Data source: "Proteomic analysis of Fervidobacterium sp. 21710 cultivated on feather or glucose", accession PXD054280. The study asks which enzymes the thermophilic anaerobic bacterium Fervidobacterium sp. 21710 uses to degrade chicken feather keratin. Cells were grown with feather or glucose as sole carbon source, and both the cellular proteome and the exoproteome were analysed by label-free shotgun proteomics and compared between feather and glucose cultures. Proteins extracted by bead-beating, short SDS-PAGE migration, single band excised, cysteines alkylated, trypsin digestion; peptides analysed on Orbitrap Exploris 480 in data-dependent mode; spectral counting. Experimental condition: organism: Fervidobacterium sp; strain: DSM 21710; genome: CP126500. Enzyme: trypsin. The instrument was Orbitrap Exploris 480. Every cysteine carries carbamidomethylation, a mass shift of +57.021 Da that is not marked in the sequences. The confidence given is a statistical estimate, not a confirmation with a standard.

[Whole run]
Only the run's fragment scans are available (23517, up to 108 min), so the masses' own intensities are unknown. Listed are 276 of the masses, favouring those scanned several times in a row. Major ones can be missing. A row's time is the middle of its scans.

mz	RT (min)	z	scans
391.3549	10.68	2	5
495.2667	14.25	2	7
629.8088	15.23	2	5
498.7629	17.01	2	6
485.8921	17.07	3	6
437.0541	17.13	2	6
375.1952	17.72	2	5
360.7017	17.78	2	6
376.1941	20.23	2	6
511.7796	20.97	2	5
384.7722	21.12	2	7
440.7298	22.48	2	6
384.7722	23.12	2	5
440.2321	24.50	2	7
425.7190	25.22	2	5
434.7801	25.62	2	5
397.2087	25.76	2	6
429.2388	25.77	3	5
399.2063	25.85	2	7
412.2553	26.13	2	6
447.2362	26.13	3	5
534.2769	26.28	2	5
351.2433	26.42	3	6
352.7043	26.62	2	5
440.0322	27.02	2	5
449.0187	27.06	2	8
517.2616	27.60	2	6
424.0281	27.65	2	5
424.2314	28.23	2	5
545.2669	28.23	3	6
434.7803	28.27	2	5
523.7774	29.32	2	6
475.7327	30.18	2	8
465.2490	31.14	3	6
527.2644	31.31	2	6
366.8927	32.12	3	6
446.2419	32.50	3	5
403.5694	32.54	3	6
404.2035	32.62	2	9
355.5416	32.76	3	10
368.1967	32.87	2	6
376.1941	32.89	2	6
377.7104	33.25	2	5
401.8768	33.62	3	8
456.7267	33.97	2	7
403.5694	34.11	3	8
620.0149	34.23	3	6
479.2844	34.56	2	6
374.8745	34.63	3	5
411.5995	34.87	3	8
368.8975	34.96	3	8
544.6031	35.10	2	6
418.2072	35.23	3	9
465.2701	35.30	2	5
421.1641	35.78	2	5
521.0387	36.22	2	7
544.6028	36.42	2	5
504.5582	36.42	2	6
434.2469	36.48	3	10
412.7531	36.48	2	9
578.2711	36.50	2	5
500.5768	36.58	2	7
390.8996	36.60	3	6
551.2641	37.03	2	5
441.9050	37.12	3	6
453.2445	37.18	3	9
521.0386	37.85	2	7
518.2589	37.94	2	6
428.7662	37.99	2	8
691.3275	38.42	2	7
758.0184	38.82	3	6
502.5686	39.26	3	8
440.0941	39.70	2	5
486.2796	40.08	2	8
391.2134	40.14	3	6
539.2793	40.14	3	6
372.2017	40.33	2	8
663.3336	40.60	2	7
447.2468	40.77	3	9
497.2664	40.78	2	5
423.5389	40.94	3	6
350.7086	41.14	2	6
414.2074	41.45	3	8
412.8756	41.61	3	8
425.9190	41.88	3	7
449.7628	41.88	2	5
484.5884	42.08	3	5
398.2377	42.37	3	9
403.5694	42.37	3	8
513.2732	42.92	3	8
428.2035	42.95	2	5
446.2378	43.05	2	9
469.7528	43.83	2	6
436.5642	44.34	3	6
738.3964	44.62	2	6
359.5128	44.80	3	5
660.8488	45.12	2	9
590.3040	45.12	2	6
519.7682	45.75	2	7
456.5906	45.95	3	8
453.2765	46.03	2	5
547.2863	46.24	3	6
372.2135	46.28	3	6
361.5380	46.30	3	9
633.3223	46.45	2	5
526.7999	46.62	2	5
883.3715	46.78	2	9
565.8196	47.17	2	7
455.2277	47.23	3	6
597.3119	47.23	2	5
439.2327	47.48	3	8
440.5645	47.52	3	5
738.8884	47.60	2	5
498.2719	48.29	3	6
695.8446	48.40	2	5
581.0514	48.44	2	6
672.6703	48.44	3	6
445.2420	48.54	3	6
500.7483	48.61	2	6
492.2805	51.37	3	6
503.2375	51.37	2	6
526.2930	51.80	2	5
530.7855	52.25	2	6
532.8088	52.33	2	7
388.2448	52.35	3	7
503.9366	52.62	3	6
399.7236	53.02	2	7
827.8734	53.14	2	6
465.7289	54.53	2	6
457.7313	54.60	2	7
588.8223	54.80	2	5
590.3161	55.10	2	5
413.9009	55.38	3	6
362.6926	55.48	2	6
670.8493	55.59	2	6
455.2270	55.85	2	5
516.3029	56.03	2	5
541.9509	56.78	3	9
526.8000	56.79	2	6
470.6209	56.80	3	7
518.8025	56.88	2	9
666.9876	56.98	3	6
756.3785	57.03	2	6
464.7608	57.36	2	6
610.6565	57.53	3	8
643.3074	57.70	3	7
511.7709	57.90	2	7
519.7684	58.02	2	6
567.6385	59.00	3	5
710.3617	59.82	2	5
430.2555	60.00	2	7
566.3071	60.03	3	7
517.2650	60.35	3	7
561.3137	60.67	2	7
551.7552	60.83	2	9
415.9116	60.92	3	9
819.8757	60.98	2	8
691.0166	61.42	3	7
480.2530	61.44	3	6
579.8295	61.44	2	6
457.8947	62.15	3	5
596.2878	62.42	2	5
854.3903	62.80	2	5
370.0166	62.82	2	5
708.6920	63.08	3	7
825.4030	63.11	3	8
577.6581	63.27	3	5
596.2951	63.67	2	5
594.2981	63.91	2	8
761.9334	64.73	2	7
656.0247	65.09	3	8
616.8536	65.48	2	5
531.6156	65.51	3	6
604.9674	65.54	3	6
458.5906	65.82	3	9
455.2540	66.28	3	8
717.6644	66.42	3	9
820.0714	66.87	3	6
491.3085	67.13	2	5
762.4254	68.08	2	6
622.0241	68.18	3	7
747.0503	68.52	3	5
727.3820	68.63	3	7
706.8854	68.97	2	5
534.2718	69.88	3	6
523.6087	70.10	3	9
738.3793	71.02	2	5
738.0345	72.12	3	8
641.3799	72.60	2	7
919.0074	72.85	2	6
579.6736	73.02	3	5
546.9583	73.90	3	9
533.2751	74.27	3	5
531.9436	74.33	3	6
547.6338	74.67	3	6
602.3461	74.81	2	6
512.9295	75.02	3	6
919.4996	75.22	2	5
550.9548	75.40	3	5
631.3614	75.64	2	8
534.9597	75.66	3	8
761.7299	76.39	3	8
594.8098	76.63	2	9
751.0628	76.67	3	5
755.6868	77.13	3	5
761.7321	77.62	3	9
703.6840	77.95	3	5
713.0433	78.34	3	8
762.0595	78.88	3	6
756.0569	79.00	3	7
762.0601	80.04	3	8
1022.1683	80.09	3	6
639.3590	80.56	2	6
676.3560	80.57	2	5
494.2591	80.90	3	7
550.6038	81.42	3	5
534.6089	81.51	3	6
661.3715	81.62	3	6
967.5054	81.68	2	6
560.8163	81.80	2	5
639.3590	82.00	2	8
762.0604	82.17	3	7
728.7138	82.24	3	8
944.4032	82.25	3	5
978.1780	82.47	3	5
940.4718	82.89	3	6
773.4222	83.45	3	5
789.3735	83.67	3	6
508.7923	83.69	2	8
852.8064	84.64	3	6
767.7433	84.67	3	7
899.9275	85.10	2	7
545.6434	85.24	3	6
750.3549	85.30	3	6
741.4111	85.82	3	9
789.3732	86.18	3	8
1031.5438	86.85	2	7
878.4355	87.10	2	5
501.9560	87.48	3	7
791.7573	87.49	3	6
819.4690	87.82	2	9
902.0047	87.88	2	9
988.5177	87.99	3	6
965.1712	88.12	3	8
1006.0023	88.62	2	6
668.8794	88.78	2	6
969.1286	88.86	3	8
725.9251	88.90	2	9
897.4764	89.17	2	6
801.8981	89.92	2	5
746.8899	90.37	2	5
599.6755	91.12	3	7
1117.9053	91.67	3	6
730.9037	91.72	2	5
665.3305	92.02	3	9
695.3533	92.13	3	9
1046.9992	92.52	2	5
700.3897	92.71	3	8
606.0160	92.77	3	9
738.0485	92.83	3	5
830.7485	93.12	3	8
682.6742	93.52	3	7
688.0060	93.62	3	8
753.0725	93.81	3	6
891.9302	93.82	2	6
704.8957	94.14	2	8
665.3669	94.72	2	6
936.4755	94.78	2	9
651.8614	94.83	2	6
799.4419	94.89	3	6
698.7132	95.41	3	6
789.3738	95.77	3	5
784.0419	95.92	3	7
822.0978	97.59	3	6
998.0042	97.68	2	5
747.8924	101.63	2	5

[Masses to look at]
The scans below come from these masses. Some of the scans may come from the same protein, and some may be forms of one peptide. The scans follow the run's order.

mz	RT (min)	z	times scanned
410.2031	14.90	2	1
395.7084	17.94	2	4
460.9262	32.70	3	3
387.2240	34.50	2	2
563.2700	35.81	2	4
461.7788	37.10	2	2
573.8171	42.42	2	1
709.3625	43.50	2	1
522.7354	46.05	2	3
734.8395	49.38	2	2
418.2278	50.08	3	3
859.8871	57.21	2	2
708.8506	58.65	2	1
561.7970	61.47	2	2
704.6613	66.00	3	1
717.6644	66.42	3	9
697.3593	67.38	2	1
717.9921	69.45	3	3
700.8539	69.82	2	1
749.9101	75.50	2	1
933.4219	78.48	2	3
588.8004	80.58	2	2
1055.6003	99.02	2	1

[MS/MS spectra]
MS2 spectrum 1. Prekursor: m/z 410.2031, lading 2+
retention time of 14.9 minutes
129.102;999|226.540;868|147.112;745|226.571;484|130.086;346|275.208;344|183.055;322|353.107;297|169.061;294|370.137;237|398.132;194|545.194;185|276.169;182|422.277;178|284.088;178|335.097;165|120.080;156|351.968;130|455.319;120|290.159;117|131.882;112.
Explained peaks:
ion	m/z
y1	147.112
y2	275.208
y3	422.277
b2	169.061
b3	284.088
b4	398.132
b5	545.194
y1-H2O	129.102
y1-NH3	130.086
a4	370.137
immonium F	120.080
Peptide call: (-17.03)-QGDNFKK
Confidence in the match: 99%
Alternative assignments: none found
Source protein: a variant or close relative of Peptide ABC transporter substrate-binding protein (JM64_03080, A0A172T294, Fervidobacterium pennivorans)

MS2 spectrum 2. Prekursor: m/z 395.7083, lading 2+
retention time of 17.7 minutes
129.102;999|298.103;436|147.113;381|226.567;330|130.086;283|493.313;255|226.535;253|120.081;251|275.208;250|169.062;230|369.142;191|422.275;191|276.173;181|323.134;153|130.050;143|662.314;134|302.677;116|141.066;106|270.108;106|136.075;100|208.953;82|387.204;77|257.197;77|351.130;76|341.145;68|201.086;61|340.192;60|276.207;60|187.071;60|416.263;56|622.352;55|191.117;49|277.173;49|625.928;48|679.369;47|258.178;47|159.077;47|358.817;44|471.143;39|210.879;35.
Explained peaks:
ion	m/z
y1	147.113
y2	275.208
y3	422.275
y4	493.313
y5	622.352
y6	679.369
y6²⁺	340.192
b2	169.062
b3	298.103
b4	369.142
y1-H2O	129.102
y1-NH3	130.086
y2-H2O	257.197
y2-NH3	258.178
y5-H2O²⁺	302.677
b4-H2O	351.130
a2	141.066
a3	270.108
a4	341.145
int GE-CO	159.077
int GE	187.071
int EA	201.086
int FK	276.173
immonium F	120.081
Peptide call: (-17.03)-QGEAFKK
Confidence in the match: 99%
Alternative assignments: none found
Source protein: a variant or close relative of Peptide ABC transporter substrate-binding protein (JM64_03080, A0A172T294, Fervidobacterium pennivorans)

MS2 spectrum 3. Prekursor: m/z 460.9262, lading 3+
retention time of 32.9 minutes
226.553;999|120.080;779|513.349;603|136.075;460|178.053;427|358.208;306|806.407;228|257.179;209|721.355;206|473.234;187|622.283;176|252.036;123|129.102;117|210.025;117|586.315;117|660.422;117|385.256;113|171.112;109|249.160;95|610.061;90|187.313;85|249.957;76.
Explained peaks:
ion	m/z
y4	513.349
y4²⁺	257.179
y5	660.422
b6	622.283
b7	721.355
y1-H2O	129.102
immonium F	120.080
immonium Y	136.075
Peptide call: DGGKTYVFPIRK
Confidence in the match: 90%
Alternative assignments: none found
Source protein: Peptide ABC transporter substrate-binding protein (JM64_03080, A0A172T294, Fervidobacterium pennivorans)

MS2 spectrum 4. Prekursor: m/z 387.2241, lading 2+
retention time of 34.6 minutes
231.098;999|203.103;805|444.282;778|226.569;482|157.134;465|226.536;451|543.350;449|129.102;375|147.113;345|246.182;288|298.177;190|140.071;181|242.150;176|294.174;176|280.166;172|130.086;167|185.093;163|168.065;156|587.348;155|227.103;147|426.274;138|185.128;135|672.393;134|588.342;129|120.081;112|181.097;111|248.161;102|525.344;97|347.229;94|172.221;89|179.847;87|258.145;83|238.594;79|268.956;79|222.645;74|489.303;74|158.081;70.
Explained peaks:
ion	m/z
y1	147.113
y2	246.182
y3	347.229
y4	444.282
y4²⁺	222.645
y5	543.350
y6	672.393
b2	231.098
y1-H2O	129.102
y1-NH3	130.086
y4-H2O	426.274
y5-H2O	525.344
a2	203.103
int VPT-H2O	280.166
int VPT	298.177
Peptide call: TEVPTVK
Confidence in the match: 99%
Alternative assignments: none found
Source protein: Peptide ABC transporter substrate-binding protein (JM64_03080, A0A172T294, Fervidobacterium pennivorans)

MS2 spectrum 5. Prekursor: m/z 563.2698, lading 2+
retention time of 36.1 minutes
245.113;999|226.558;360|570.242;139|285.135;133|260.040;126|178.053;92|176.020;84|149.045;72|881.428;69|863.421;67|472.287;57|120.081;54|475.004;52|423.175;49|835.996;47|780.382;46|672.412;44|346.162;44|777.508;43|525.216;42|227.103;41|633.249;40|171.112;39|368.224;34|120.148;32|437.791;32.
Explained peaks:
ion	m/z
y2	245.113
y3	346.162
b2	285.135
b5	570.242
b7	780.382
b8	881.428
y2-H2O	227.103
b8-H2O	863.421
int HNGN	423.175
immonium F	120.081
Peptide call: FHNGNPLTPE
Confidence in the match: 85%
Alternative assignments: none found
Source protein: Peptide ABC transporter substrate-binding protein (JM64_03080, A0A172T294, Fervidobacterium pennivorans)

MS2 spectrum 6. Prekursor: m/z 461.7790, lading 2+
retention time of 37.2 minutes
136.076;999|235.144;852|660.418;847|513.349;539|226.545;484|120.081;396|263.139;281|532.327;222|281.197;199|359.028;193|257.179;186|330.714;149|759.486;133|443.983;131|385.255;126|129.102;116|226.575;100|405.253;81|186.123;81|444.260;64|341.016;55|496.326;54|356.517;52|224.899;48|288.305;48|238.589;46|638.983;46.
Against scan 3, the neutral mass is about 458.21 Da lighter. Recurring here: scan 3's y4, y4²⁺ and y5. Moved by the same mass: scan 3's b7 to 263.139 (b2 here).
Explained peaks:
ion	m/z
y4	513.349
y4²⁺	257.179
y5	660.418
y5²⁺	330.714
y6	759.486
b2	263.139
y1-H2O	129.102
y4-NH3	496.326
a2	235.144
immonium F	120.081
immonium Y	136.076
Peptide call: YVFPIRK
Confidence in the match: 90%
Alternative assignments: none found
Source protein: Peptide ABC transporter substrate-binding protein (JM64_03080, A0A172T294, Fervidobacterium pennivorans)

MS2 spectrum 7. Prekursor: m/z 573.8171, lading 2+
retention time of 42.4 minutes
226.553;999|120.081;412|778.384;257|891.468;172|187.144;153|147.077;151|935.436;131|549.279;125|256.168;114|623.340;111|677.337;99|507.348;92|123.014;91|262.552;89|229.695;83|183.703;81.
Explained peaks:
ion	m/z
y4	549.279
y5	677.337
y6	778.384
y7	891.468
b3	256.168
Peptide call: VGVLTQYNPR
Confidence in the match: 90%
Alternative assignments: none found
Source protein: Glucose-1-phosphate adenylyltransferase (JM64_01910, A0A172T1R5, Fervidobacterium pennivorans)

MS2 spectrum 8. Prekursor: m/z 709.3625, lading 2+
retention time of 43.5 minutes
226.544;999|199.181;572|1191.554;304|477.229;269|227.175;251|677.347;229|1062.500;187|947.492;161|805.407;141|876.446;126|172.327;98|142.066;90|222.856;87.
Explained peaks:
ion	m/z
y5	477.229
y7	677.347
y8	805.407
y9	876.446
y10	947.492
y11	1062.500
y12	1191.554
b2	227.175
a2	199.181
Peptide call: ILEDAAQSIGSEGK
Confidence in the match: 99%
Alternative assignments: none found
Source protein: DegT/DnrJ/EryC1/StrS family aminotransferase (ENT72_07925, A0A172T2E6, Fervidobacterium pennivorans)

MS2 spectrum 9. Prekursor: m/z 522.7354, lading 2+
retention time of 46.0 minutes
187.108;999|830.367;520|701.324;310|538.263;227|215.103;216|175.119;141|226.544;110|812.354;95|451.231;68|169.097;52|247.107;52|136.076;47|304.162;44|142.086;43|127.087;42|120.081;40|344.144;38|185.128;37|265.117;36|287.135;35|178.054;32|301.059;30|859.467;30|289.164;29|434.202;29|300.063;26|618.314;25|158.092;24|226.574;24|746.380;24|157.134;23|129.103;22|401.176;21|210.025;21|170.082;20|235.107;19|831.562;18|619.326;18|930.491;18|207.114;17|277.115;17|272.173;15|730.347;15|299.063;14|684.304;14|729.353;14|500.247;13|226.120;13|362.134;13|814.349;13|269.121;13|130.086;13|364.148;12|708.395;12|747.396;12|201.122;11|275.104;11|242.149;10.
Explained peaks:
ion	m/z
y1	175.119
y2	304.162
y3	451.231
y4	538.263
y5	701.324
y6	830.367
b2	215.103
b3	344.144
y1-NH3	158.092
y2-NH3	287.135
y3-NH3	434.202
y5-NH3	684.304
y6-H2O	812.354
a2	187.108
int SF-CO	207.114
int SF	235.107
int SFE	364.148
immonium F	120.081
immonium Y	136.076
Peptide call: DVEYSFER
Confidence in the match: 99%
Alternative assignments: none found
Source protein: Peptide ABC transporter substrate-binding protein (JM64_03080, A0A172T294, Fervidobacterium pennivorans)

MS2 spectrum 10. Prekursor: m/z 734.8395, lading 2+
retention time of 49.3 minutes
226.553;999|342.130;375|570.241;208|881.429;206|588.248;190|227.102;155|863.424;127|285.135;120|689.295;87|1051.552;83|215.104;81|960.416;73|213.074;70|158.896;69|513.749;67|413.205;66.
Relative to scan 5, this peptide measures about 343.14 Da heavier. Recurring here: scan 5's b2, b5 and b8. Shifted by that mass: that scan's y2 to 588.248 (y5 here), y3 to 689.295 (y6 here).
Explained peaks:
ion	m/z
y5	588.248
y6	689.295
b2	285.135
b5	570.241
b8	881.429
b8-H2O	863.424
int PED	342.130
Peptide call: FHNGNPLTPEDVE
Confidence in the match: 90%
Alternative assignments: none found
Source protein: Peptide ABC transporter substrate-binding protein (JM64_03080, A0A172T294, Fervidobacterium pennivorans)

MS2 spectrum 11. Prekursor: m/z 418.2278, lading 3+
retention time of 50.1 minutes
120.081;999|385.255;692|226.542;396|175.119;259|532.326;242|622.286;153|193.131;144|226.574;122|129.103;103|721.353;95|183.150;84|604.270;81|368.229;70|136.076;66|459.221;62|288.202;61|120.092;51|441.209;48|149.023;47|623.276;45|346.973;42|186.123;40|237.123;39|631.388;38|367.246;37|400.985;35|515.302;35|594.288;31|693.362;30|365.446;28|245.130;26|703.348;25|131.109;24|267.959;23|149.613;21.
Compared with scan 3, the neutral mass is about 128.10 Da lighter. Shared peaks include that scan's b6 and b7. Moved by the same mass, divided by the ion's charge: scan 3's y4 to 385.255 (y3 here), y4²⁺ to 193.131 (y3²⁺ here), y5 to 532.326 (y4 here).
Explained peaks:
ion	m/z
y1	175.119
y2	288.202
y3	385.255
y3²⁺	193.131
y4	532.326
y5	631.388
b5	459.221
b6	622.286
b7	721.353
y3-H2O	367.246
y3-NH3	368.229
y4-NH3	515.302
b5-H2O	441.209
b6-H2O	604.270
b7-H2O	703.348
a6	594.288
int GK	186.123
int FP	245.130
immonium F	120.081
immonium Y	136.076
Peptide call: DGGKTYVFPIR
Confidence in the match: 99%
Alternative assignments: none found
Source protein: Peptide ABC transporter substrate-binding protein (JM64_03080, A0A172T294, Fervidobacterium pennivorans)

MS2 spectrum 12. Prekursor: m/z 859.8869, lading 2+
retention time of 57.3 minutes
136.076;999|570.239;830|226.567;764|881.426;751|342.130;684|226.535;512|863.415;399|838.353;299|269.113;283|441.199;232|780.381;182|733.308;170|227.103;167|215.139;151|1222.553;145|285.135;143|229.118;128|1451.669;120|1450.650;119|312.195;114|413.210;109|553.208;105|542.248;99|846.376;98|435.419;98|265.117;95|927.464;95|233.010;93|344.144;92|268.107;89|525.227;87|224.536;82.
Compared with scan 10, this peptide measures about 250.09 Da heavier. Shared peaks include that scan's b2, b5 and b8. Moved by the same mass: scan 10's y5 to 838.353 (y7 here).
Explained peaks:
ion	m/z
y2	269.113
y7	838.353
b2	285.135
b5	570.239
b7	780.381
b8	881.426
b11	1222.553
b13	1450.650
b5-NH3	553.208
b8-H2O	863.415
a5	542.248
int LT	215.139
int PE	227.103
int VE	229.118
int PED	342.130
int EDV	344.144
int PEDV	441.199
int PEDVEY	733.308
immonium Y	136.076
Peptide call: FHNGNPLTPEDVEYS
Confidence in the match: 90%
Alternative assignments: none found
Source protein: Peptide ABC transporter substrate-binding protein (JM64_03080, A0A172T294, Fervidobacterium pennivorans)

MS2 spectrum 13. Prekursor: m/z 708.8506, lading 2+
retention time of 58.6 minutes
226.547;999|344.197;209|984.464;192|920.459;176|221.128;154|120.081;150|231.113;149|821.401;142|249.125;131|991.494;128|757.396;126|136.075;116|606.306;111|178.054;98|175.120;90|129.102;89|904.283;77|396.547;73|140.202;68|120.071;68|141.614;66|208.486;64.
Explained peaks:
ion	m/z
y1	175.120
y5	606.306
y7	821.401
y8	984.464
b2	249.125
y7-CH4SO	757.396
y8-CH4SO	920.459
b2-H2O	231.113
b3-H2O	344.197
a2	221.128
immonium F	120.081
immonium Y	136.075
Peptide call: FTIAYNTGNLM(+15.99)R
Confidence in the match: 45%
Alternative assignments: FTLAYNTGNLM(+15.99)R (45%)
Source protein: Peptide ABC transporter substrate-binding protein (JM64_07280, A0A172T478, Fervidobacterium pennivorans)

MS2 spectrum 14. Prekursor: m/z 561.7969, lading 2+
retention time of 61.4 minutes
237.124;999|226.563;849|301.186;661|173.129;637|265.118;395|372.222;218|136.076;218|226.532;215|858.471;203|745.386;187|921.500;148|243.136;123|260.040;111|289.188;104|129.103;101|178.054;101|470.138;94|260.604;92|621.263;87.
Explained peaks:
ion	m/z
y3	301.186
y4	372.222
y7	745.386
y8	858.471
b2	265.118
y1-H2O	129.103
a2	237.124
immonium Y	136.076
Peptide call: TYLEMIAPGK
Confidence in the match: 90%
Alternative assignments: none found
Source protein: a variant or close relative of Peptide ABC transporter substrate-binding protein (JM64_03080, A0A172T294, Fervidobacterium pennivorans)

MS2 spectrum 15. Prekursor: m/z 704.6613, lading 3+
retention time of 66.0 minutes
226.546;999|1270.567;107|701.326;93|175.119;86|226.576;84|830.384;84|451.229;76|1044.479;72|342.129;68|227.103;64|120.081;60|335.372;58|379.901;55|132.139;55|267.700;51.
Relative to scan 9, the neutral mass is about 1067.51 Da heavier. The peaks in common include scan 9's y1, y3, y5 and y6.
Explained peaks:
ion	m/z
y1	175.119
y3	451.229
y5	701.326
y6	830.384
y8	1044.479
y10	1270.567
int PED	342.129
immonium F	120.081
Peptide call: FHNGATLTPEDVEYSFER
Confidence in the match: 90%
Alternative assignments: none found
Source protein: a variant or close relative of Peptide ABC transporter substrate-binding protein (JM64_03080, A0A172T294, Fervidobacterium pennivorans)

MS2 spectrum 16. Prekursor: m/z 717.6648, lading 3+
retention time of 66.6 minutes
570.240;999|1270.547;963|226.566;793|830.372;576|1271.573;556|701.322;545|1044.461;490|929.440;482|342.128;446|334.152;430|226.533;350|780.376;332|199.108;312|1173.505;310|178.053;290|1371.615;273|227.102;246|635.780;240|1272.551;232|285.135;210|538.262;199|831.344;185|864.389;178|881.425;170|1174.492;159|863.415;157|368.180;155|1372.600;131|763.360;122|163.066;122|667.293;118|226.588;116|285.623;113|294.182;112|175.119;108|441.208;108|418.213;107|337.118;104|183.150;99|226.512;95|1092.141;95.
Compared with scan 12, this peptide measures about 432.21 Da heavier. Shared peaks include that scan's b2, b5, b7 and b8. Shifted by that mass: that scan's y2 to 701.322 (y5 here), y7 to 1270.547 (y10 here).
Explained peaks:
ion	m/z
y1	175.119
y4	538.262
y5	701.322
y6	830.372
y7	929.440
y8	1044.461
y9	1173.505
y10	1270.547
y10²⁺	635.780
y11	1371.615
b2	285.135
b5	570.240
b5²⁺	285.623
b6	667.293
b6²⁺	334.152
b7	780.376
b8	881.425
b7-NH3	763.360
b8-H2O	863.415
b8-NH3	864.389
int TP	199.108
int PE	227.102
int PED	342.128
Peptide call: FHNGNPLTPEDVEYSFER
Confidence in the match: 99%
Alternative assignments: none found
Source protein: Peptide ABC transporter substrate-binding protein (JM64_03080, A0A172T294, Fervidobacterium pennivorans)

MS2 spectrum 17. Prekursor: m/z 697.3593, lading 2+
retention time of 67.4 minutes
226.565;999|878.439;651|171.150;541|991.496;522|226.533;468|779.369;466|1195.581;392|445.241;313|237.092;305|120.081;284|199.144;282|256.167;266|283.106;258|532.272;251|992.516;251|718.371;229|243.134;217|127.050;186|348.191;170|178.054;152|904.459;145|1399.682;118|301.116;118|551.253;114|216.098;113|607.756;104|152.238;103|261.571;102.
Explained peaks:
ion	m/z
y3	348.191
y4	445.241
y5	532.272
y7	718.371
y8	904.459
y9	991.496
y11	1195.581
b2	199.144
b3	256.167
a2	171.150
immonium F	120.081
Peptide call: VVGFSWSVSPNSK
Confidence in the match: 99%
Alternative assignments: none found
Source protein: a variant or close relative of Peptide ABC transporter substrate-binding protein (JM64_03080, A0A172T294, Fervidobacterium pennivorans)

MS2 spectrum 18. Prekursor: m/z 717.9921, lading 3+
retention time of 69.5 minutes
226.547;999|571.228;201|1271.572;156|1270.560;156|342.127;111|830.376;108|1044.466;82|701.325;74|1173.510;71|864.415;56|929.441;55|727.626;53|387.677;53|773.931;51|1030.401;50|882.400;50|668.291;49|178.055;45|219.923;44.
Against scan 16, the neutral mass is about 0.98 Da heavier. Recurring here: that scan's y5, y6, y7, y8, y9 and y10. Shifted by that mass: that scan's b5 to 571.228, b6 to 668.291.
Explained peaks:
ion	m/z
y5	701.325
y6	830.376
y7	929.441
y8	1044.466
y9	1173.510
y10	1270.560
b5	571.228
b6	668.291
b8-H2O	864.415
y10+i	1271.572
Peptide call: FHN(+0.98)GNPLTPEDVEYSFER
Confidence in the match: 70%
Alternative assignments: FHNGN(+0.98)PLTPEDVEYSFER (15%)
Source protein: Peptide ABC transporter substrate-binding protein (JM64_03080, A0A172T294, Fervidobacterium pennivorans)

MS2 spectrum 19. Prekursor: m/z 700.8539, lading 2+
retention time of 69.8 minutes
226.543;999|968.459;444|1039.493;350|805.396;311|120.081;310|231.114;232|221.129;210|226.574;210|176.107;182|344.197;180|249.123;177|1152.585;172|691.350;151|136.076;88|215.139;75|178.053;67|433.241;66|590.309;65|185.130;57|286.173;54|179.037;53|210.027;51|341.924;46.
Explained peaks:
ion	m/z
y5	590.309
y6	691.350
y7	805.396
y8	968.459
y9	1039.493
y10	1152.585
b2	249.123
b4	433.241
b2-H2O	231.114
b3-H2O	344.197
a2	221.129
int IA	185.130
int TI	215.139
int TIA	286.173
immonium F	120.081
immonium Y	136.076
Peptide call: FTIAYNTGNLMR
Confidence in the match: 50%
Alternative assignments: FTLAYNTGNLMR (50%)
Source protein: Peptide ABC transporter substrate-binding protein (JM64_07280, A0A172T478, Fervidobacterium pennivorans)

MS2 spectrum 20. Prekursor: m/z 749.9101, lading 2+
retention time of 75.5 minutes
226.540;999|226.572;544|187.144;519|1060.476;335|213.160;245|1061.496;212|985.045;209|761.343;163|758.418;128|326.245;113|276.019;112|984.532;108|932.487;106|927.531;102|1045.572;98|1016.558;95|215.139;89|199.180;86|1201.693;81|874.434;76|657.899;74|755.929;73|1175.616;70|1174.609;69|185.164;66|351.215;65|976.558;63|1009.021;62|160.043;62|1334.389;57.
Explained peaks:
ion	m/z
y7	761.343
y8	874.434
y10	1060.476
b2	213.160
b3	326.245
a2	185.164
Peptide call: VLLIGEIGGEDEVR
Confidence in the match: 45%
Alternative assignments: VLIIGEIGGEDEVR (45%)
Source protein: CoA-binding protein (JM64_05045, A0A172T348, Fervidobacterium pennivorans)

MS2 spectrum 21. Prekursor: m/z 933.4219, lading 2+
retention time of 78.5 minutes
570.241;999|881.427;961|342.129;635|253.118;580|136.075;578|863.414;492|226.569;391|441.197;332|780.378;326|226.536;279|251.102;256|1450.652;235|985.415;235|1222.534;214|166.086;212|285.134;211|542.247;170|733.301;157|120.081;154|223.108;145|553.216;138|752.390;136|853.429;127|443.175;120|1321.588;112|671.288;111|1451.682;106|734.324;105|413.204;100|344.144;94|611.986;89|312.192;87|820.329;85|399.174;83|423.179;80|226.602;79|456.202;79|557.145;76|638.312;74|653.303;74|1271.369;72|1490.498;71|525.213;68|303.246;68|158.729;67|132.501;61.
Against scan 12, this peptide measures about 147.07 Da heavier. The peaks in common include scan 12's b2, b5, b7, b8, b11 and b13. Moved by the same mass: that scan's y7 to 985.415 (y8 here).
Explained peaks:
ion	m/z
y1	166.086
y2	253.118
y8	985.415
b2	285.134
b3	399.174
b4	456.202
b5	570.241
b7	780.378
b8	881.427
b11	1222.534
b13	1450.652
b5-NH3	553.216
b8-H2O	863.414
a5	542.247
a8	853.429
int YS-CO	223.108
int YS	251.102
int PLT	312.192
int PED	342.129
int EDV	344.144
int PEDV	441.197
int TPED	443.175
int PEDVEY	733.301
immonium F	120.081
immonium Y	136.075
Peptide call: FHNGNPLTPEDVEYSF
Confidence in the match: 99%
Alternative assignments: none found
Source protein: Peptide ABC transporter substrate-binding protein (JM64_03080, A0A172T294, Fervidobacterium pennivorans)

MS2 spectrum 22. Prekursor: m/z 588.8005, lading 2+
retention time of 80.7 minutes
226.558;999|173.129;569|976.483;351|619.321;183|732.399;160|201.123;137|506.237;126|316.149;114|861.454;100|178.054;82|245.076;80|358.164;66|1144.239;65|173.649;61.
Explained peaks:
ion	m/z
y4	506.237
y5	619.321
y6	732.399
y7	861.454
y8	976.483
b2	201.123
b3	316.149
a2	173.129
int DE	245.076
Peptide call: SLDELIEMAR
Confidence in the match: 99%
Alternative assignments: none found
Source protein: a variant or close relative of Peptide ABC transporter substrate-binding protein (JM64_03080, A0A172T294, Fervidobacterium pennivorans)

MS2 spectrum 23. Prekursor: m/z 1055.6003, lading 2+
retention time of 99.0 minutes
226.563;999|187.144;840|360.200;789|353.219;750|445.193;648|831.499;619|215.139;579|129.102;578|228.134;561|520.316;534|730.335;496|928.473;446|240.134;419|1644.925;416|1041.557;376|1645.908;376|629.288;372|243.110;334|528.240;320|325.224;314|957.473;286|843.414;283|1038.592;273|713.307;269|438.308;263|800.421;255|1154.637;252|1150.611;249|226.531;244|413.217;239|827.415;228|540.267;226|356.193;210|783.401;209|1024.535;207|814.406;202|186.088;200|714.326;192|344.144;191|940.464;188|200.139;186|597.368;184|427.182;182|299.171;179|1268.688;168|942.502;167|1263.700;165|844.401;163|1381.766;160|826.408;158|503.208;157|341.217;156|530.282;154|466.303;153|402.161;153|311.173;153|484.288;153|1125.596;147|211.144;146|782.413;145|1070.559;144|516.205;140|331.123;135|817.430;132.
Explained peaks:
ion	m/z
y4	520.316
y7	831.499
y10	1150.611
y11	1263.700
b2	211.144
b4	353.219
b5	466.303
y1-H2O	129.102
a4	325.224
a5	438.308
Peptide call: IPAALPNGLLGFDPTLPLYK
Confidence in the match: 90%
Alternative assignments: none found
Source protein: a variant or close relative of Peptide ABC transporter substrate-binding protein (JM64_03080, A0A172T294, Fervidobacterium pennivorans)

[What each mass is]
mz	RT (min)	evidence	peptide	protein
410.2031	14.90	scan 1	(-17.03)-QGDNFKK	a variant or close relative of Peptide ABC transporter substrate-binding protein (A0A172T294)
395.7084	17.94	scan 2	(-17.03)-QGEAFKK	a variant or close relative of Peptide ABC transporter substrate-binding protein (A0A172T294)
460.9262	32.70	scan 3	DGGKTYVFPIRK	Peptide ABC transporter substrate-binding protein (A0A172T294)
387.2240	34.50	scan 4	TEVPTVK	Peptide ABC transporter substrate-binding protein (A0A172T294)
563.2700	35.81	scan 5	FHNGNPLTPE	Peptide ABC transporter substrate-binding protein (A0A172T294)
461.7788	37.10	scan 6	YVFPIRK	Peptide ABC transporter substrate-binding protein (A0A172T294)
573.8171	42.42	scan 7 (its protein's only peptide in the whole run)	VGVLTQYNPR	Glucose-1-phosphate adenylyltransferase (A0A172T1R5) (rests on one peptide)
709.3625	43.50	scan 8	ILEDAAQSIGSEGK	DegT/DnrJ/EryC1/StrS family aminotransferase (A0A172T2E6)
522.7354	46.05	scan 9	DVEYSFER	Peptide ABC transporter substrate-binding protein (A0A172T294)
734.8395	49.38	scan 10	FHNGNPLTPEDVE	Peptide ABC transporter substrate-binding protein (A0A172T294)
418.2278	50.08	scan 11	DGGKTYVFPIR	Peptide ABC transporter substrate-binding protein (A0A172T294)
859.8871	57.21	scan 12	FHNGNPLTPEDVEYS	Peptide ABC transporter substrate-binding protein (A0A172T294)
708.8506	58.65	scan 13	FTIAYNTGNLM(+15.99)R (I or L uncertain)	Peptide ABC transporter substrate-binding protein (A0A172T478)
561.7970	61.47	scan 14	TYLEMIAPGK	a variant or close relative of Peptide ABC transporter substrate-binding protein (A0A172T294)
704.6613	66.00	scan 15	FHNGATLTPEDVEYSFER	a variant or close relative of Peptide ABC transporter substrate-binding protein (A0A172T294)
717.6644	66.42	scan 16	FHNGNPLTPEDVEYSFER	Peptide ABC transporter substrate-binding protein (A0A172T294)
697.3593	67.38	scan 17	VVGFSWSVSPNSK	a variant or close relative of Peptide ABC transporter substrate-binding protein (A0A172T294)
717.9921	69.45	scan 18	FHN(+0.98)GNPLTPEDVEYSFER (site uncertain)	Peptide ABC transporter substrate-binding protein (A0A172T294)
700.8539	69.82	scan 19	FTIAYNTGNLMR (I or L uncertain)	Peptide ABC transporter substrate-binding protein (A0A172T478)
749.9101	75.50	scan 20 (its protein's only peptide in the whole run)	VLLIGEIGGEDEVR (I or L uncertain)	CoA-binding protein (A0A172T348) (rests on one peptide)
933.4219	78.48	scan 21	FHNGNPLTPEDVEYSF	Peptide ABC transporter substrate-binding protein (A0A172T294)
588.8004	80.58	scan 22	SLDELIEMAR	a variant or close relative of Peptide ABC transporter substrate-binding protein (A0A172T294)
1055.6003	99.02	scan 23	IPAALPNGLLGFDPTLPLYK	a variant or close relative of Peptide ABC transporter substrate-binding protein (A0A172T294)

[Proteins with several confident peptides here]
- Scans 1, 2, 3, 4, 5, 6, 9, 10, 11, 12, 14, 15, 16, 17, 18, 21, 22 and 23: 17 peptides of Peptide ABC transporter substrate-binding protein (JM64_03080, A0A172T294, Fervidobacterium pennivorans) or of its close relatives.